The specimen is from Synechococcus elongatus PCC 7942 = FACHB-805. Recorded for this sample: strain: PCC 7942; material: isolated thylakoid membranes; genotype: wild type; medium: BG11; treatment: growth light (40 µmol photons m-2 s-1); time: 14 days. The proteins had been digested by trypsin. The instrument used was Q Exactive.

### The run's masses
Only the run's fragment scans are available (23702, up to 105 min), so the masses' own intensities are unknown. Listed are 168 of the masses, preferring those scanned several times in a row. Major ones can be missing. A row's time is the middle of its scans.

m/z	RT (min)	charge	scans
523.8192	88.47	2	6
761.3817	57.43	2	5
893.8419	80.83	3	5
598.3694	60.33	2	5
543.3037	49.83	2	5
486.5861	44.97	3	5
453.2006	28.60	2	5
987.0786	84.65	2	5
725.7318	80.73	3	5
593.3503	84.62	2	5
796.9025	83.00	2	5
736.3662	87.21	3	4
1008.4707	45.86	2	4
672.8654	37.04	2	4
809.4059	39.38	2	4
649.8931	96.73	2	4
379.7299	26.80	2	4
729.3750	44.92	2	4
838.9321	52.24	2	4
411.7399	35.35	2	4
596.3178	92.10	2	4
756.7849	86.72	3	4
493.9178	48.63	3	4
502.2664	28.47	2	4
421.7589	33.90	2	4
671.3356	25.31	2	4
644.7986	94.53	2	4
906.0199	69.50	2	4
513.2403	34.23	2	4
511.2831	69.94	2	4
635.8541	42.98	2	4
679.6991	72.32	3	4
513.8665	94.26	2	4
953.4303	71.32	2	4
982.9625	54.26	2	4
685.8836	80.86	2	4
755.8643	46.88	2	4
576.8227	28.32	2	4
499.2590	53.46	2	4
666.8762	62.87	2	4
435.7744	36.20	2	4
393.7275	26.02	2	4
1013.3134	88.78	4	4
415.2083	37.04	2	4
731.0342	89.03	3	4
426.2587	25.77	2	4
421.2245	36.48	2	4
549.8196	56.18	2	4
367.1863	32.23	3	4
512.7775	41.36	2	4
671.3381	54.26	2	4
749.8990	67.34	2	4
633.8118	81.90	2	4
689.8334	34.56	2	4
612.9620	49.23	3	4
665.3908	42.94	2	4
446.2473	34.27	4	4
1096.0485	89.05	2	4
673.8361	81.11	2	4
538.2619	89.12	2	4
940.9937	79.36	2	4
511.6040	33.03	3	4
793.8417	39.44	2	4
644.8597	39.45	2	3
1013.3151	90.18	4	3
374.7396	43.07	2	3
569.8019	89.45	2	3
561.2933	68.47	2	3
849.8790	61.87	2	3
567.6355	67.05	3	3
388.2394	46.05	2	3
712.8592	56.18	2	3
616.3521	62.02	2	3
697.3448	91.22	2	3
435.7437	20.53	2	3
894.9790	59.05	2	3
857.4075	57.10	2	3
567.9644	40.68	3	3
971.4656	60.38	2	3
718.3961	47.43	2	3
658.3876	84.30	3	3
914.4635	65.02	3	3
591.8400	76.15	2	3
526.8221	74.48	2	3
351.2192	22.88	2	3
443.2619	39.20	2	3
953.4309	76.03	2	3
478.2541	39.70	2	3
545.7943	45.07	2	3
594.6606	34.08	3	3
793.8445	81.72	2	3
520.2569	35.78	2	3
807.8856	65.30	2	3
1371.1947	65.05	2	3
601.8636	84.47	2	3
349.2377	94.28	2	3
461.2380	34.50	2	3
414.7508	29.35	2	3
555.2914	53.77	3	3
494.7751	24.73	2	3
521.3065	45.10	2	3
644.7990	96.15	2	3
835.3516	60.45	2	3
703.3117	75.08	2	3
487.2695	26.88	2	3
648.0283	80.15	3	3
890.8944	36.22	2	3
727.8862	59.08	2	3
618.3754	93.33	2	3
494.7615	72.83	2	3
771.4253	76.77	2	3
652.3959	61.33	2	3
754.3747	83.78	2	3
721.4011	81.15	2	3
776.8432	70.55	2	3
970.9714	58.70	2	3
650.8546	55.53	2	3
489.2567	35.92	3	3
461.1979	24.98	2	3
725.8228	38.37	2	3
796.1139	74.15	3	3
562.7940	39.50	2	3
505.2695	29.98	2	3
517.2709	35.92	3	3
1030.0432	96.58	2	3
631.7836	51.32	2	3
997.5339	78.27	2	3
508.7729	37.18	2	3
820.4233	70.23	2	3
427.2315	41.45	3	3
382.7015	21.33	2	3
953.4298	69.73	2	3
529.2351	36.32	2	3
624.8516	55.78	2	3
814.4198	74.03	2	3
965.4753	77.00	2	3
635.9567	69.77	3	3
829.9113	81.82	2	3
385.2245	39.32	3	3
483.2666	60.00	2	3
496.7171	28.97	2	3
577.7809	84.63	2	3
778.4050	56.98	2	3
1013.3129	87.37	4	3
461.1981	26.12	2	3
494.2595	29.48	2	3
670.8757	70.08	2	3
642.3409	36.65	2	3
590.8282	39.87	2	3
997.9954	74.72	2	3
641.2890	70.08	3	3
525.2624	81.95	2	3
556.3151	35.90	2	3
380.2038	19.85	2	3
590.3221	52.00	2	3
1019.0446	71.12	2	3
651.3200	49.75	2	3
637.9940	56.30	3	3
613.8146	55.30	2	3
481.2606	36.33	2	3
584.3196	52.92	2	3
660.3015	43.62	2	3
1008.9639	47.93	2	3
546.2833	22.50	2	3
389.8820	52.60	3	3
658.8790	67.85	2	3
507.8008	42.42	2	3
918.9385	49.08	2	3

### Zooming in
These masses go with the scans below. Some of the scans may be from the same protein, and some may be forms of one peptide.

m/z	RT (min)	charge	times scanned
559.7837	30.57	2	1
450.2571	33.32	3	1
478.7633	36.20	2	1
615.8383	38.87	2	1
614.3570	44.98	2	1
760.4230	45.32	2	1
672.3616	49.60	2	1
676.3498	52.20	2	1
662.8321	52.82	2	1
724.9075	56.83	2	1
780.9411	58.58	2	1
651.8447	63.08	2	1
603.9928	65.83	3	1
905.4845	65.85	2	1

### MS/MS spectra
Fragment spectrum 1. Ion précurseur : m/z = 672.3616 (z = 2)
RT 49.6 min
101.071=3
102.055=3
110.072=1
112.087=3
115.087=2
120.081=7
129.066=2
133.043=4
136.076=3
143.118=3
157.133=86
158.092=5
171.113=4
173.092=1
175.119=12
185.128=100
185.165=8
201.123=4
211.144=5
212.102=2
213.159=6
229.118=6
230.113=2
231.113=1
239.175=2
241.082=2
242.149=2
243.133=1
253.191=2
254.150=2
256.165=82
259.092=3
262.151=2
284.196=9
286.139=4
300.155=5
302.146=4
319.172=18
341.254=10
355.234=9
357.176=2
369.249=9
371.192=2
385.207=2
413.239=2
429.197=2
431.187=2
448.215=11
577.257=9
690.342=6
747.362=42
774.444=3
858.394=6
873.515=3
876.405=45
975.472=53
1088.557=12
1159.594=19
Sequence: no peptide assigned

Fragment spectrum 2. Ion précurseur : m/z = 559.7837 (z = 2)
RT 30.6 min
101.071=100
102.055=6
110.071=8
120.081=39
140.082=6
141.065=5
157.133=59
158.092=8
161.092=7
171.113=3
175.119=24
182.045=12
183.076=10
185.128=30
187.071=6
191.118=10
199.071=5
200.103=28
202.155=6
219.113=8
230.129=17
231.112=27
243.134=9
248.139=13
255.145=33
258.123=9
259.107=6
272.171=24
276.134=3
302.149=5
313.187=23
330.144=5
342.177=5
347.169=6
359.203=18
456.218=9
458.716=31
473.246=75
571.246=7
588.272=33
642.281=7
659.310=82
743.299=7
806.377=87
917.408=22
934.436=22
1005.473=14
Sequence: LAQFADNSPR
Estimated confidence: 0.99
From: Long-chain-fatty-acid CoA ligase (Synpcc7942_0918, Q31PS1)
Ion assignments:
101.071=100 = imm(Q)
102.055=6 = ?
110.071=8 = ?
120.081=39 = imm(F)
140.082=6 = ?
141.065=5 = ?
157.133=59 = a2
158.092=8 = y1-NH3
161.092=7 = ?
171.113=3 = ?
175.119=24 = y1
182.045=12 = ?
183.076=10 = ?
185.128=30 = b2
187.071=6 = int. AD
191.118=10 = int. FA-CO
199.071=5 = ?
200.103=28 = int. AQ
202.155=6 = ?
219.113=8 = int. FA
230.129=17 = ?
231.112=27 = ?
243.134=9 = ?
248.139=13 = int. QF-CO
255.145=33 = y2-NH3
258.123=9 = ?
259.107=6 = ?
272.171=24 = y2
276.134=3 = int. QF
302.149=5 = ?
313.187=23 = b3
330.144=5 = ?
342.177=5 = y3-NH3
347.169=6 = int. AQF
359.203=18 = y3
456.218=9 = y4-NH3
458.716=31 = y8-H2O 2+
473.246=75 = y4
571.246=7 = y5-NH3
588.272=33 = y5
642.281=7 = y6-NH3
659.310=82 = y6
743.299=7 = ?
806.377=87 = y7
917.408=22 = y8-NH3
934.436=22 = y8
1005.473=14 = y9

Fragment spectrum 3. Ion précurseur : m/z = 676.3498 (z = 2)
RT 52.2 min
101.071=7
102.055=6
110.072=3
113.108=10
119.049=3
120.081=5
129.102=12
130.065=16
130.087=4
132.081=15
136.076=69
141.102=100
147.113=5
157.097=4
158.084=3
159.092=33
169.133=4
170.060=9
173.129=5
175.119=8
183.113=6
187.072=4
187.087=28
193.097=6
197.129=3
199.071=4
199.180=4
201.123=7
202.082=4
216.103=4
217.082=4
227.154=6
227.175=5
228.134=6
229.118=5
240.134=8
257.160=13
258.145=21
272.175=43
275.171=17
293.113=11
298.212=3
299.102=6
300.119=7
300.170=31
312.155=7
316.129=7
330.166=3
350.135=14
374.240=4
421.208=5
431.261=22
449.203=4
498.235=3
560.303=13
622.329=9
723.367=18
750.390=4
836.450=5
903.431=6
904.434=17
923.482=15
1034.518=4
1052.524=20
Sequence: LWESIYEGVQK
Estimated confidence: 0.99
From: Long-chain-fatty-acid CoA ligase (Synpcc7942_0918, Q31PS1)
Ion assignments:
101.071=7 = imm(Q)
102.055=6 = imm(E)
110.072=3 = ?
113.108=10 = ?
119.049=3 = ?
120.081=5 = ?
129.102=12 = y1-H2O
130.065=16 = ?
130.087=4 = y1-NH3
132.081=15 = ?
136.076=69 = imm(Y)
141.102=100 = ?
147.113=5 = y1
157.097=4 = int. GV
158.084=3 = ?
159.092=33 = imm(W)
169.133=4 = ?
170.060=9 = ?
173.129=5 = int. SI-CO
175.119=8 = ?
183.113=6 = int. SI-H2O
187.072=4 = int. EG
187.087=28 = ?
193.097=6 = ?
197.129=3 = ?
199.071=4 = int. ES-H2O
199.180=4 = ?
201.123=7 = int. SI
202.082=4 = ?
216.103=4 = ?
217.082=4 = int. ES
227.154=6 = ?
227.175=5 = ?
228.134=6 = int. VQ
229.118=5 = ?
240.134=8 = ?
257.160=13 = y2-H2O
258.145=21 = y2-NH3
272.175=43 = a2
275.171=17 = y2
293.113=11 = int. YE
298.212=3 = ?
299.102=6 = ?
300.119=7 = ?
300.170=31 = b2
312.155=7 = int. ESI-H2O
316.129=7 = int. WE
330.166=3 = int. ESI
350.135=14 = int. YEG
374.240=4 = y3
421.208=5 = ?
431.261=22 = y4
449.203=4 = int. YEGV
498.235=3 = b4-H2O
560.303=13 = y5
622.329=9 = ?
723.367=18 = y6
750.390=4 = ?
836.450=5 = y7
903.431=6 = b7-H2O
904.434=17 = ?
923.482=15 = y8
1034.518=4 = y9-H2O
1052.524=20 = y9

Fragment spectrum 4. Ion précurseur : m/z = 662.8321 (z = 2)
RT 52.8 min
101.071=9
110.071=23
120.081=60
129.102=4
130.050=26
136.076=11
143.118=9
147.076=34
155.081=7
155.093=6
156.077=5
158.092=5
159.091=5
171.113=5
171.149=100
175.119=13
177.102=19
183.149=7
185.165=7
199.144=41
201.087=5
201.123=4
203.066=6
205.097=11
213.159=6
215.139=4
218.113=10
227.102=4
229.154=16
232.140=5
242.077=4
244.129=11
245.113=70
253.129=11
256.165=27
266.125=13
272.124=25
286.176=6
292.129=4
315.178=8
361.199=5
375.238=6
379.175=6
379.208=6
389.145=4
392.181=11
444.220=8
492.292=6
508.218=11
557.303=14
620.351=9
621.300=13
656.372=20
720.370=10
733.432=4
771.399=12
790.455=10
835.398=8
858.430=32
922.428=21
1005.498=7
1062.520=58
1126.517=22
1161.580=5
Sequence: VVGFSDVLEM[Oxidation]GR
Estimated confidence: 0.99
From: Long-chain-fatty-acid CoA ligase (Synpcc7942_0918, Q31PS1)
Ion assignments:
101.071=9 = ?
110.071=23 = ?
120.081=60 = imm(F)
129.102=4 = ?
130.050=26 = ?
136.076=11 = ?
143.118=9 = ?
147.076=34 = ?
155.081=7 = ?
155.093=6 = ?
156.077=5 = ?
158.092=5 = y1-NH3
159.091=5 = ?
171.113=5 = ?
171.149=100 = a2
175.119=13 = y1
177.102=19 = ?
183.149=7 = ?
185.165=7 = ?
199.144=41 = b2
201.087=5 = ?
201.123=4 = ?
203.066=6 = ?
205.097=11 = ?
213.159=6 = ?
215.139=4 = ?
218.113=10 = ?
227.102=4 = ?
229.154=16 = ?
232.140=5 = y2
242.077=4 = ?
244.129=11 = ?
245.113=70 = ?
253.129=11 = ?
256.165=27 = b3
266.125=13 = ?
272.124=25 = ?
286.176=6 = ?
292.129=4 = int. GFS
315.178=8 = y3-CH4SO
361.199=5 = ?
375.238=6 = ?
379.175=6 = y3
379.208=6 = ?
389.145=4 = ?
392.181=11 = ?
444.220=8 = y4-CH4SO
492.292=6 = ?
508.218=11 = y4
557.303=14 = y5-CH4SO
620.351=9 = ?
621.300=13 = y5
656.372=20 = y6-CH4SO
720.370=10 = y6
733.432=4 = ?
771.399=12 = y7-CH4SO
790.455=10 = ?
835.398=8 = y7
858.430=32 = y8-CH4SO
922.428=21 = y8
1005.498=7 = y9-CH4SO
1062.520=58 = y10-CH4SO
1126.517=22 = y10
1161.580=5 = y11-CH4SO

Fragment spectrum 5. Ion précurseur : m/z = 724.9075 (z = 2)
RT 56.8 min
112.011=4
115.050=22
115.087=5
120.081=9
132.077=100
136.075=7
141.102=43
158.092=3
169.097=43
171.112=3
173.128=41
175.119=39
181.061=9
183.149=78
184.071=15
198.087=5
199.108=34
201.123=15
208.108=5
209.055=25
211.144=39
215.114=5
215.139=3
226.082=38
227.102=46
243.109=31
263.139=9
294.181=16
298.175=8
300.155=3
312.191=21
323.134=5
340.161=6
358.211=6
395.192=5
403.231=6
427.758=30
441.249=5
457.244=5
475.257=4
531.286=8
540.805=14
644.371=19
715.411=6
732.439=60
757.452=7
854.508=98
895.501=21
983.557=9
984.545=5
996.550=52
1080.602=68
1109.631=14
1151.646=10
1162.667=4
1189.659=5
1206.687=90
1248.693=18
Sequence: SLPAPEPILQLDR
Estimated confidence: 0.99
From: Long-chain-fatty-acid CoA ligase (Synpcc7942_0918, Q31PS1)
Ion assignments:
112.011=4 = ?
115.050=22 = ?
115.087=5 = ?
120.081=9 = ?
132.077=100 = ?
136.075=7 = ?
141.102=43 = ?
158.092=3 = y1-NH3
169.097=43 = ?
171.112=3 = ?
173.128=41 = a2
175.119=39 = y1
181.061=9 = ?
183.149=78 = ?
184.071=15 = ?
198.087=5 = ?
199.108=34 = ?
201.123=15 = b2
208.108=5 = ?
209.055=25 = ?
211.144=39 = ?
215.114=5 = ?
215.139=3 = ?
226.082=38 = ?
227.102=46 = ?
243.109=31 = ?
263.139=9 = ?
294.181=16 = ?
298.175=8 = b3
300.155=3 = ?
312.191=21 = ?
323.134=5 = ?
340.161=6 = ?
358.211=6 = ?
395.192=5 = int. PAPE
403.231=6 = y3
427.758=30 = y7 2+
441.249=5 = ?
457.244=5 = ?
475.257=4 = ?
531.286=8 = y4
540.805=14 = y9 2+
644.371=19 = y5
715.411=6 = ?
732.439=60 = ?
757.452=7 = y6
854.508=98 = y7
895.501=21 = ?
983.557=9 = y8
984.545=5 = ?
996.550=52 = ?
1080.602=68 = y9
1109.631=14 = ?
1151.646=10 = y10
1162.667=4 = ?
1189.659=5 = ?
1206.687=90 = ?
1248.693=18 = y11

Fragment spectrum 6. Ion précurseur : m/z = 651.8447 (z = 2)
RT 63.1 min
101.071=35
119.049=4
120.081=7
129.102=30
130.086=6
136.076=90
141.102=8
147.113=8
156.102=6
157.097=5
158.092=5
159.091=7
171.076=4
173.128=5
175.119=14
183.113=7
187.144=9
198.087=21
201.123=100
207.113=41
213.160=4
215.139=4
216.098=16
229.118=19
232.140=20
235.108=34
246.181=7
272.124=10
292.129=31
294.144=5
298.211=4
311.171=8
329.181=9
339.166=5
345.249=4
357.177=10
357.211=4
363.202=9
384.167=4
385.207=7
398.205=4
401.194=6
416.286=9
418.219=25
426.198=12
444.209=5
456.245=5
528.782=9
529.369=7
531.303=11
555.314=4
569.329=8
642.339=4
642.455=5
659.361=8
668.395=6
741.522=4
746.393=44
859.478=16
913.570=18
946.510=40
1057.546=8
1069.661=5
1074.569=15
Sequence: DIQSLSQIWGR
Estimated confidence: 0.99
From: Long-chain-fatty-acid CoA ligase (Synpcc7942_0918, Q31PS1)
Ion assignments:
101.071=35 = imm(Q)
119.049=4 = ?
120.081=7 = ?
129.102=30 = ?
130.086=6 = ?
136.076=90 = ?
141.102=8 = ?
147.113=8 = ?
156.102=6 = ?
157.097=5 = ?
158.092=5 = y1-NH3
159.091=7 = imm(W)
171.076=4 = ?
173.128=5 = ?
175.119=14 = y1
183.113=7 = ?
187.144=9 = ?
198.087=21 = int. QS-H2O
201.123=100 = a2
207.113=41 = ?
213.160=4 = ?
215.139=4 = ?
216.098=16 = int. QS
229.118=19 = b2
232.140=20 = y2
235.108=34 = ?
246.181=7 = ?
272.124=10 = ?
292.129=31 = ?
294.144=5 = ?
298.211=4 = ?
311.171=8 = ?
329.181=9 = a3
339.166=5 = b3-H2O
345.249=4 = ?
357.177=10 = b3
357.211=4 = ?
363.202=9 = ?
384.167=4 = ?
385.207=7 = ?
398.205=4 = ?
401.194=6 = y3-NH3
416.286=9 = ?
418.219=25 = y3
426.198=12 = b4-H2O
444.209=5 = b4
456.245=5 = ?
528.782=9 = y9-H2O 2+
529.369=7 = ?
531.303=11 = y4
555.314=4 = ?
569.329=8 = ?
642.339=4 = y5-NH3
642.455=5 = ?
659.361=8 = y5
668.395=6 = ?
741.522=4 = ?
746.393=44 = y6
859.478=16 = y7
913.570=18 = ?
946.510=40 = y8
1057.546=8 = y9-NH3
1069.661=5 = ?
1074.569=15 = y9
Likely also present: YAGVGDVIIAVVK [z=2] - y1 147.113, b2 235.108, y2 246.181, b3 292.129, y3 345.249, y4 416.286, y5 529.369, y6 642.455, y7 741.522, y9 913.570, y11 1069.661

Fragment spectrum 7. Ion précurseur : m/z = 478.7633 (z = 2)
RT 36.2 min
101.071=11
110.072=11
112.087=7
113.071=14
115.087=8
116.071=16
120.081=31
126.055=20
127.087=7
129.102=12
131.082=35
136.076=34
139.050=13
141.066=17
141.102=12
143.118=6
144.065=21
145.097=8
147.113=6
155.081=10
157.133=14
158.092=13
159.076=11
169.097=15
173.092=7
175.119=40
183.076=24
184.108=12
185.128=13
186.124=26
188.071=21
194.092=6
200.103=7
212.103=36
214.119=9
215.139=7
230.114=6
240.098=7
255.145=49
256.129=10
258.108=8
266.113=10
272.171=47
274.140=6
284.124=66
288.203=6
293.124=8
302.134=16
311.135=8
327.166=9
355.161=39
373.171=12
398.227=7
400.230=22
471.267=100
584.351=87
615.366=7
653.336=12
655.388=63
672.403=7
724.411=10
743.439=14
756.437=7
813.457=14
Sequence: [Acetyl]-TGTALAQPR
Estimated confidence: 0.99
From: Long-chain-fatty-acid CoA ligase (Synpcc7942_0918, Q31PS1)
Ion assignments:
101.071=11 = imm(Q)
110.072=11 = ?
112.087=7 = imm(R-NH3)
113.071=14 = ?
115.087=8 = ?
116.071=16 = a1
120.081=31 = ?
126.055=20 = ?
127.087=7 = ?
129.102=12 = ?
131.082=35 = int. GT-CO
136.076=34 = ?
139.050=13 = ?
141.066=17 = int. GT-H2O
141.102=12 = ?
143.118=6 = ?
144.065=21 = b1
145.097=8 = ?
147.113=6 = ?
155.081=10 = ?
157.133=14 = int. AL-CO
158.092=13 = y1-NH3
159.076=11 = int. GT
169.097=15 = ?
173.092=7 = a2
175.119=40 = y1
183.076=24 = b2-H2O
184.108=12 = ?
185.128=13 = int. AL
186.124=26 = ?
188.071=21 = ?
194.092=6 = ?
200.103=7 = int. AQ
212.103=36 = int. GTA-H2O
214.119=9 = ?
215.139=7 = ?
230.114=6 = int. GTA
240.098=7 = ?
255.145=49 = y2-NH3
256.129=10 = ?
258.108=8 = ?
266.113=10 = ?
272.171=47 = y2
274.140=6 = a3
284.124=66 = b3-H2O
288.203=6 = ?
293.124=8 = ?
302.134=16 = b3
311.135=8 = ?
327.166=9 = ?
355.161=39 = b4-H2O
373.171=12 = b4
398.227=7 = y8-H2O 2+
400.230=22 = y3
471.267=100 = y4
584.351=87 = y5
615.366=7 = ?
653.336=12 = ?
655.388=63 = y6
672.403=7 = ?
724.411=10 = ?
743.439=14 = ?
756.437=7 = y7
813.457=14 = y8

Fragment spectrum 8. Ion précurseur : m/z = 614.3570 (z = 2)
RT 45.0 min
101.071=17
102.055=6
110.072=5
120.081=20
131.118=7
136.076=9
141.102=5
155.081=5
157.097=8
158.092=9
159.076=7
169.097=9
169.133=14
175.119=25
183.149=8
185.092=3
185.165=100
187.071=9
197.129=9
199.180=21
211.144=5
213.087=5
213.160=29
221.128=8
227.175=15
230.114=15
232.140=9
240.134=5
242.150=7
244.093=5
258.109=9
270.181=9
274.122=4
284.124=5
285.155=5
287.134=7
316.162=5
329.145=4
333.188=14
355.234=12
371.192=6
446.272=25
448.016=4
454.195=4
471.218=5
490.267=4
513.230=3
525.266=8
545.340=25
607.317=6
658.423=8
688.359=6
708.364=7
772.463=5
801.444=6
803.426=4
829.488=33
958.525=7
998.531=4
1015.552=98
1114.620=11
Sequence: IVGEGNLVLTGR
Estimated confidence: 0.99
From: Long-chain-fatty-acid CoA ligase (Synpcc7942_0918, Q31PS1)
Ion assignments:
101.071=17 = ?
102.055=6 = imm(E)
110.072=5 = ?
120.081=20 = ?
131.118=7 = ?
136.076=9 = ?
141.102=5 = ?
155.081=5 = ?
157.097=8 = int. VG
158.092=9 = y1-NH3
159.076=7 = int. TG
169.097=9 = ?
169.133=14 = ?
175.119=25 = y1
183.149=8 = ?
185.092=3 = ?
185.165=100 = a2
187.071=9 = int. GE
197.129=9 = ?
199.180=21 = ?
211.144=5 = ?
213.087=5 = ?
213.160=29 = b2
221.128=8 = ?
227.175=15 = ?
230.114=15 = ?
232.140=9 = y2
240.134=5 = ?
242.150=7 = ?
244.093=5 = int. GEG
258.109=9 = ?
270.181=9 = b3
274.122=4 = ?
284.124=5 = ?
285.155=5 = int. GNL
287.134=7 = ?
316.162=5 = y3-NH3
329.145=4 = ?
333.188=14 = y3
355.234=12 = ?
371.192=6 = ?
446.272=25 = y4
448.016=4 = ?
454.195=4 = ?
471.218=5 = ?
490.267=4 = ?
513.230=3 = ?
525.266=8 = ?
545.340=25 = y5
607.317=6 = ?
658.423=8 = y6
688.359=6 = ?
708.364=7 = ?
772.463=5 = y7
801.444=6 = ?
803.426=4 = ?
829.488=33 = y8
958.525=7 = y9
998.531=4 = y10-NH3
1015.552=98 = y10
1114.620=11 = y11

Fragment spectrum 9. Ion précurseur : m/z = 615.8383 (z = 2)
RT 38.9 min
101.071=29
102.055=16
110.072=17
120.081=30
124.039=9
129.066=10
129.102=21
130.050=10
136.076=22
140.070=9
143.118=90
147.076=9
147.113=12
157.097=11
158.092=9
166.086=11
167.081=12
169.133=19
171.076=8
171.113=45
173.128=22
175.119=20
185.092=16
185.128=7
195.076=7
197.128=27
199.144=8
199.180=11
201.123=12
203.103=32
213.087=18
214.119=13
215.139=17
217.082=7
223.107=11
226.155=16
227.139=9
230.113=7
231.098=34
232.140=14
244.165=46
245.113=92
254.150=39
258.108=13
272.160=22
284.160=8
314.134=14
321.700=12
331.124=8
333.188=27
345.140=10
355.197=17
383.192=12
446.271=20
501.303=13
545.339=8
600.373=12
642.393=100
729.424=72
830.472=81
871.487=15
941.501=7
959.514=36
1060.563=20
Sequence: GLTETSPVLTGR
Estimated confidence: 0.99
From: Long-chain-fatty-acid CoA ligase (Synpcc7942_0918, Q31PS1)
Ion assignments:
101.071=29 = ?
102.055=16 = imm(E)
110.072=17 = ?
120.081=30 = ?
124.039=9 = ?
129.066=10 = ?
129.102=21 = ?
130.050=10 = ?
136.076=22 = ?
140.070=9 = ?
143.118=90 = a2
147.076=9 = ?
147.113=12 = ?
157.097=11 = int. SP-CO
158.092=9 = y1-NH3
166.086=11 = ?
167.081=12 = int. SP-H2O
169.133=19 = int. PV-CO
171.076=8 = ?
171.113=45 = b2
173.128=22 = ?
175.119=20 = y1
185.092=16 = int. SP
185.128=7 = ?
195.076=7 = ?
197.128=27 = int. PV
199.144=8 = ?
199.180=11 = ?
201.123=12 = ?
203.103=32 = int. TE-CO
213.087=18 = int. TE-H2O
214.119=13 = ?
215.139=17 = int. LT
217.082=7 = ?
223.107=11 = ?
226.155=16 = ?
227.139=9 = ?
230.113=7 = ?
231.098=34 = int. TE
232.140=14 = y2
244.165=46 = a3
245.113=92 = ?
254.150=39 = b3-H2O
258.108=13 = ?
272.160=22 = b3
284.160=8 = int. SPV
314.134=14 = ?
321.700=12 = y6 2+
331.124=8 = ?
333.188=27 = y3
345.140=10 = ?
355.197=17 = ?
383.192=12 = b4-H2O
446.271=20 = y4
501.303=13 = ?
545.339=8 = y5
600.373=12 = ?
642.393=100 = y6
729.424=72 = y7
830.472=81 = y8
871.487=15 = ?
941.501=7 = y9-H2O
959.514=36 = y9
1060.563=20 = y10

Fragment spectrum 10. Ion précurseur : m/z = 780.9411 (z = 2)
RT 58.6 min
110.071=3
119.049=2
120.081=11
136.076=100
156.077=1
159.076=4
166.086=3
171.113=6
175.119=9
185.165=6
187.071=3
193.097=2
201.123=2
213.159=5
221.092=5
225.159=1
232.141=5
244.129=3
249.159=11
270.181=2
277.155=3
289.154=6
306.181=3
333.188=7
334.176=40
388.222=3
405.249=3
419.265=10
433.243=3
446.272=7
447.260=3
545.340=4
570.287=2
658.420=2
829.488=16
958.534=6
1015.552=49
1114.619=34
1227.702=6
Relative to scan 8, the neutral mass is about 333.17 Da heavier. Shared peaks include that scan's y3, y4, y5, y6, y8, y9, y10 and y11.
Sequence: LGYIVGEGNLVLTGR
Estimated confidence: 0.99
From: Long-chain-fatty-acid CoA ligase (Synpcc7942_0918, Q31PS1)
Ion assignments:
110.071=3 = ?
119.049=2 = ?
120.081=11 = ?
136.076=100 = imm(Y)
156.077=1 = ?
159.076=4 = int. TG
166.086=3 = ?
171.113=6 = b2
175.119=9 = y1
185.165=6 = int. IV-CO
187.071=3 = int. GE
193.097=2 = int. GY-CO
201.123=2 = ?
213.159=5 = int. IV
221.092=5 = int. GY
225.159=1 = ?
232.141=5 = y2
244.129=3 = ?
249.159=11 = int. YI-CO
270.181=2 = int. IVG
277.155=3 = int. YI
289.154=6 = ?
306.181=3 = a3
333.188=7 = y3
334.176=40 = b3
388.222=3 = ?
405.249=3 = ?
419.265=10 = a4
433.243=3 = int. GYIV
446.272=7 = y4
447.260=3 = b4
545.340=4 = y5
570.287=2 = ?
658.420=2 = y6
829.488=16 = y8
958.534=6 = y9
1015.552=49 = y10
1114.619=34 = y11
1227.702=6 = y12

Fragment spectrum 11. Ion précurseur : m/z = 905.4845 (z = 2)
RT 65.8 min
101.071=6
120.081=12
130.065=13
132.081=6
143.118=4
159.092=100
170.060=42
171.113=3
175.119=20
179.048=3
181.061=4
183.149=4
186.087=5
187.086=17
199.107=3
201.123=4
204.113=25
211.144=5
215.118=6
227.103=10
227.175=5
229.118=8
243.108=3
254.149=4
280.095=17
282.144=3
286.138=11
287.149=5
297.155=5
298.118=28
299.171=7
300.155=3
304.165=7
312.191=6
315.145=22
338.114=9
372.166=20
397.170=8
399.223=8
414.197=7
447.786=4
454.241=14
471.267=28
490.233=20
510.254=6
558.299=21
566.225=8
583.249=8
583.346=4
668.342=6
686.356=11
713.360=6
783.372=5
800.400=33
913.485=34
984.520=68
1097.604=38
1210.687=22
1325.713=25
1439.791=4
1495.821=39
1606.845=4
Sequence: WQGLDLLALNQSPAQR
Estimated confidence: 0.99
From: Long-chain-fatty-acid CoA ligase (Synpcc7942_0918, Q31PS1)
Ion assignments:
101.071=6 = imm(Q)
120.081=12 = ?
130.065=13 = ?
132.081=6 = ?
143.118=4 = int. GL-CO
159.092=100 = imm(W)
170.060=42 = ?
171.113=3 = int. GL
175.119=20 = y1
179.048=3 = ?
181.061=4 = ?
183.149=4 = ?
186.087=5 = int. QG
187.086=17 = ?
199.107=3 = ?
201.123=4 = int. LD-CO
204.113=25 = ?
211.144=5 = ?
215.118=6 = ?
227.103=10 = ?
227.175=5 = int. LL
229.118=8 = int. LD
243.108=3 = int. NQ
254.149=4 = ?
280.095=17 = ?
282.144=3 = ?
286.138=11 = int. GLD
287.149=5 = a2
297.155=5 = int. PAQ
298.118=28 = b2-NH3
299.171=7 = int. QGL
300.155=3 = ?
304.165=7 = ?
312.191=6 = ?
315.145=22 = b2
338.114=9 = ?
372.166=20 = b3
397.170=8 = ?
399.223=8 = int. GLDL
414.197=7 = int. QGLD
447.786=4 = ?
454.241=14 = y4-NH3
471.267=28 = y4
490.233=20 = ?
510.254=6 = ?
558.299=21 = y5
566.225=8 = ?
583.249=8 = b5-NH3
583.346=4 = ?
668.342=6 = y6-H2O
686.356=11 = y6
713.360=6 = b6
783.372=5 = y7-NH3
800.400=33 = y7
913.485=34 = y8
984.520=68 = y9
1097.604=38 = y10
1210.687=22 = y11
1325.713=25 = y12
1439.791=4 = ?
1495.821=39 = y14
1606.845=4 = y15-NH3

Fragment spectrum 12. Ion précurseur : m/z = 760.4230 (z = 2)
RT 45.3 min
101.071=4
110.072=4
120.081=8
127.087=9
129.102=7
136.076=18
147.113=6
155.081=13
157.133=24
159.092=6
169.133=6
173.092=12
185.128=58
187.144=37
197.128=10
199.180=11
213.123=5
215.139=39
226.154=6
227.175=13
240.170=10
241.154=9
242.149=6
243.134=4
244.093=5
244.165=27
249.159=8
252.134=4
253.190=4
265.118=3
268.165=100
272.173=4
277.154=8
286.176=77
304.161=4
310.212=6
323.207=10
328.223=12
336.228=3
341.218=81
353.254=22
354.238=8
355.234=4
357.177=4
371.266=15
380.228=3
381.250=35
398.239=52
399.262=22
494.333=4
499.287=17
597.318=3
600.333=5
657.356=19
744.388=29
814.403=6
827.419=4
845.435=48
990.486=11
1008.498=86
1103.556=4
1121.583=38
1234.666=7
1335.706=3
Sequence: LATLIYTSGTTGPPK
Estimated confidence: 0.99
From: Long-chain-fatty-acid CoA ligase (Synpcc7942_0918, Q31PS1)
Ion assignments:
101.071=4 = ?
110.072=4 = ?
120.081=8 = ?
127.087=9 = int. GP-CO
129.102=7 = y1-H2O
136.076=18 = imm(Y)
147.113=6 = y1
155.081=13 = int. GP
157.133=24 = a2
159.092=6 = ?
169.133=6 = ?
173.092=12 = int. AT
185.128=58 = b2
187.144=37 = int. TL-CO
197.128=10 = int. TL-H2O
199.180=11 = int. LI-CO
213.123=5 = ?
215.139=39 = int. TL
226.154=6 = y2-H2O
227.175=13 = int. LI
240.170=10 = ?
241.154=9 = ?
242.149=6 = ?
243.134=4 = ?
244.093=5 = ?
244.165=27 = y2
249.159=8 = int. IY-CO
252.134=4 = int. GPP
253.190=4 = ?
265.118=3 = int. YT
268.165=100 = b3-H2O
272.173=4 = ?
277.154=8 = int. IY
286.176=77 = b3
304.161=4 = ?
310.212=6 = int. TLI-H2O
323.207=10 = y3-H2O
328.223=12 = int. TLI
336.228=3 = ?
341.218=81 = y3
353.254=22 = ?
354.238=8 = ?
355.234=4 = ?
357.177=4 = int. TTGP
371.266=15 = a4
380.228=3 = y4-H2O
381.250=35 = b4-H2O
398.239=52 = y4
399.262=22 = b4
494.333=4 = b5-H2O
499.287=17 = y5
597.318=3 = ?
600.333=5 = y6
657.356=19 = y7
744.388=29 = y8
814.403=6 = ?
827.419=4 = y9-H2O
845.435=48 = y9
990.486=11 = y10-H2O
1008.498=86 = y10
1103.556=4 = ?
1121.583=38 = y11
1234.666=7 = y12
1335.706=3 = y13

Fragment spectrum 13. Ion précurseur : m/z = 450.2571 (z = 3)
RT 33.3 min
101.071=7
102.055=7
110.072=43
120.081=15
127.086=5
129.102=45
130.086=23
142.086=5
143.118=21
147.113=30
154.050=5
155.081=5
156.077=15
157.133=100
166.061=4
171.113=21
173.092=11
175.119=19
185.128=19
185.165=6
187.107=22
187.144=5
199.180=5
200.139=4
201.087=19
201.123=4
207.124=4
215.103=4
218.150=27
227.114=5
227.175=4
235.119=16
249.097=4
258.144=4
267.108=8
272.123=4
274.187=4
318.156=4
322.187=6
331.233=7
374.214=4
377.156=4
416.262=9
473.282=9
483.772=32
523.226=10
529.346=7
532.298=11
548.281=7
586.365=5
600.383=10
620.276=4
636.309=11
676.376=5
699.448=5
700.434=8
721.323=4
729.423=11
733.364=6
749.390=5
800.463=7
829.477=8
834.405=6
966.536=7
Sequence: AITPHEQQLLAK
Estimated confidence: 0.99
From: Long-chain-fatty-acid CoA ligase (Synpcc7942_0918, Q31PS1)
Ion assignments:
101.071=7 = imm(Q)
102.055=7 = imm(E)
110.072=43 = imm(H)
120.081=15 = ?
127.086=5 = ?
129.102=45 = y1-H2O
130.086=23 = y1-NH3
142.086=5 = ?
143.118=21 = ?
147.113=30 = y1
154.050=5 = ?
155.081=5 = ?
156.077=15 = ?
157.133=100 = a2
166.061=4 = ?
171.113=21 = ?
173.092=11 = ?
175.119=19 = ?
185.128=19 = b2
185.165=6 = ?
187.107=22 = ?
187.144=5 = ?
199.180=5 = int. LL-CO
200.139=4 = y2-H2O
201.087=19 = ?
201.123=4 = y2-NH3
207.124=4 = int. PH-CO
215.103=4 = ?
218.150=27 = y2
227.114=5 = ?
227.175=4 = int. LL
235.119=16 = int. PH
249.097=4 = int. HE-H2O
258.144=4 = ?
267.108=8 = int. HE
272.123=4 = ?
274.187=4 = ?
318.156=4 = ?
322.187=6 = ?
331.233=7 = y3
374.214=4 = ?
377.156=4 = ?
416.262=9 = ?
473.282=9 = ?
483.772=32 = y8 2+
523.226=10 = int. HEQQ
529.346=7 = ?
532.298=11 = y9 2+
548.281=7 = ?
586.365=5 = ?
600.383=10 = ?
620.276=4 = int. PHEQQ
636.309=11 = ?
676.376=5 = ?
699.448=5 = ?
700.434=8 = y6
721.323=4 = ?
729.423=11 = ?
733.364=6 = int. PHEQQL
749.390=5 = ?
800.463=7 = ?
829.477=8 = y7
834.405=6 = ?
966.536=7 = y8

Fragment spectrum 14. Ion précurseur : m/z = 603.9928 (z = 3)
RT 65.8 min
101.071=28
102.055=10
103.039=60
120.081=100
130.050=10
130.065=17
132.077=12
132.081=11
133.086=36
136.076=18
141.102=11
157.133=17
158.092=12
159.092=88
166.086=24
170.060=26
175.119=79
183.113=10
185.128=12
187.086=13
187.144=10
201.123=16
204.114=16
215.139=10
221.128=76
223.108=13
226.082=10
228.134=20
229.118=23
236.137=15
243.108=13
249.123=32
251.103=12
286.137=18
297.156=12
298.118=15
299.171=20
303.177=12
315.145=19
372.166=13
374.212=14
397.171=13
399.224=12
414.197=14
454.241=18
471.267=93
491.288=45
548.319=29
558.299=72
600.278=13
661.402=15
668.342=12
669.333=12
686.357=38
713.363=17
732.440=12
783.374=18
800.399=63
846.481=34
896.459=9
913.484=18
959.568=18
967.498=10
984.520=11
The same neutral mass as scan 11, in a different charge state and at about the same time. Shared peaks include that scan's b6, y1, y4, y5, y6, y7, y8 and y9.
Sequence: WQGLDLLALNQSPAQR
Estimated confidence: 0.99
From: Long-chain-fatty-acid CoA ligase (Synpcc7942_0918, Q31PS1)
Ion assignments:
101.071=28 = imm(Q)
102.055=10 = ?
103.039=60 = ?
120.081=100 = ?
130.050=10 = ?
130.065=17 = ?
132.077=12 = ?
132.081=11 = ?
133.086=36 = ?
136.076=18 = ?
141.102=11 = ?
157.133=17 = int. LA-CO
158.092=12 = y1-NH3
159.092=88 = imm(W)
166.086=24 = ?
170.060=26 = ?
175.119=79 = y1
183.113=10 = ?
185.128=12 = int. LA
187.086=13 = ?
187.144=10 = ?
201.123=16 = int. LD-CO
204.114=16 = ?
215.139=10 = ?
221.128=76 = ?
223.108=13 = ?
226.082=10 = ?
228.134=20 = int. LN
229.118=23 = int. LD
236.137=15 = y4 2+
243.108=13 = int. NQ
249.123=32 = ?
251.103=12 = ?
286.137=18 = int. GLD
297.156=12 = int. PAQ
298.118=15 = b2-NH3
299.171=20 = int. QGL
303.177=12 = y2
315.145=19 = b2
372.166=13 = b3
374.212=14 = y3
397.171=13 = ?
399.224=12 = int. GLDL
414.197=14 = int. QGLD
454.241=18 = y4-NH3
471.267=93 = y4
491.288=45 = ?
548.319=29 = ?
558.299=72 = y5
600.278=13 = b5
661.402=15 = ?
668.342=12 = y6-H2O
669.333=12 = y6-NH3
686.357=38 = y6
713.363=17 = b6
732.440=12 = ?
783.374=18 = y7-NH3
800.399=63 = y7
846.481=34 = ?
896.459=9 = y8-NH3
913.484=18 = y8
959.568=18 = ?
967.498=10 = y9-NH3
984.520=11 = y9

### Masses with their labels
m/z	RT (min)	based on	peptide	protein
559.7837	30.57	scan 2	LAQFADNSPR	Long-chain-fatty-acid CoA ligase (Q31PS1)
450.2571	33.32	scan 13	AITPHEQQLLAK	Long-chain-fatty-acid CoA ligase (Q31PS1)
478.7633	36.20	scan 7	[Acetyl]-TGTALAQPR	Long-chain-fatty-acid CoA ligase (Q31PS1)
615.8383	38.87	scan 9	GLTETSPVLTGR	Long-chain-fatty-acid CoA ligase (Q31PS1)
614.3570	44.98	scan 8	IVGEGNLVLTGR	Long-chain-fatty-acid CoA ligase (Q31PS1)
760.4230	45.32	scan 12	LATLIYTSGTTGPPK	Long-chain-fatty-acid CoA ligase (Q31PS1)
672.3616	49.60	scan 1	unknown	-
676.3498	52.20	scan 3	LWESIYEGVQK	Long-chain-fatty-acid CoA ligase (Q31PS1)
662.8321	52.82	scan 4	VVGFSDVLEM[Oxidation]GR	Long-chain-fatty-acid CoA ligase (Q31PS1)
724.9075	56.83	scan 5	SLPAPEPILQLDR	Long-chain-fatty-acid CoA ligase (Q31PS1)
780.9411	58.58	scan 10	LGYIVGEGNLVLTGR	Long-chain-fatty-acid CoA ligase (Q31PS1)
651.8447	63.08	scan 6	DIQSLSQIWGR	Long-chain-fatty-acid CoA ligase (Q31PS1)
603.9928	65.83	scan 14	WQGLDLLALNQSPAQR	Long-chain-fatty-acid CoA ligase (Q31PS1)
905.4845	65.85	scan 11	WQGLDLLALNQSPAQR	Long-chain-fatty-acid CoA ligase (Q31PS1)

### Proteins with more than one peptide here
- Scans 2, 3, 4, 5, 6, 7, 8, 9, 10, 11, 12, 13 and 14: 12 peptides of Long-chain-fatty-acid CoA ligase (Synpcc7942_0918, Q31PS1). These scans cover residues 2-22, 28-38, 93-102, 179-218, 297-307, 337-352, 415-426 and 497-511 of its 649 residues.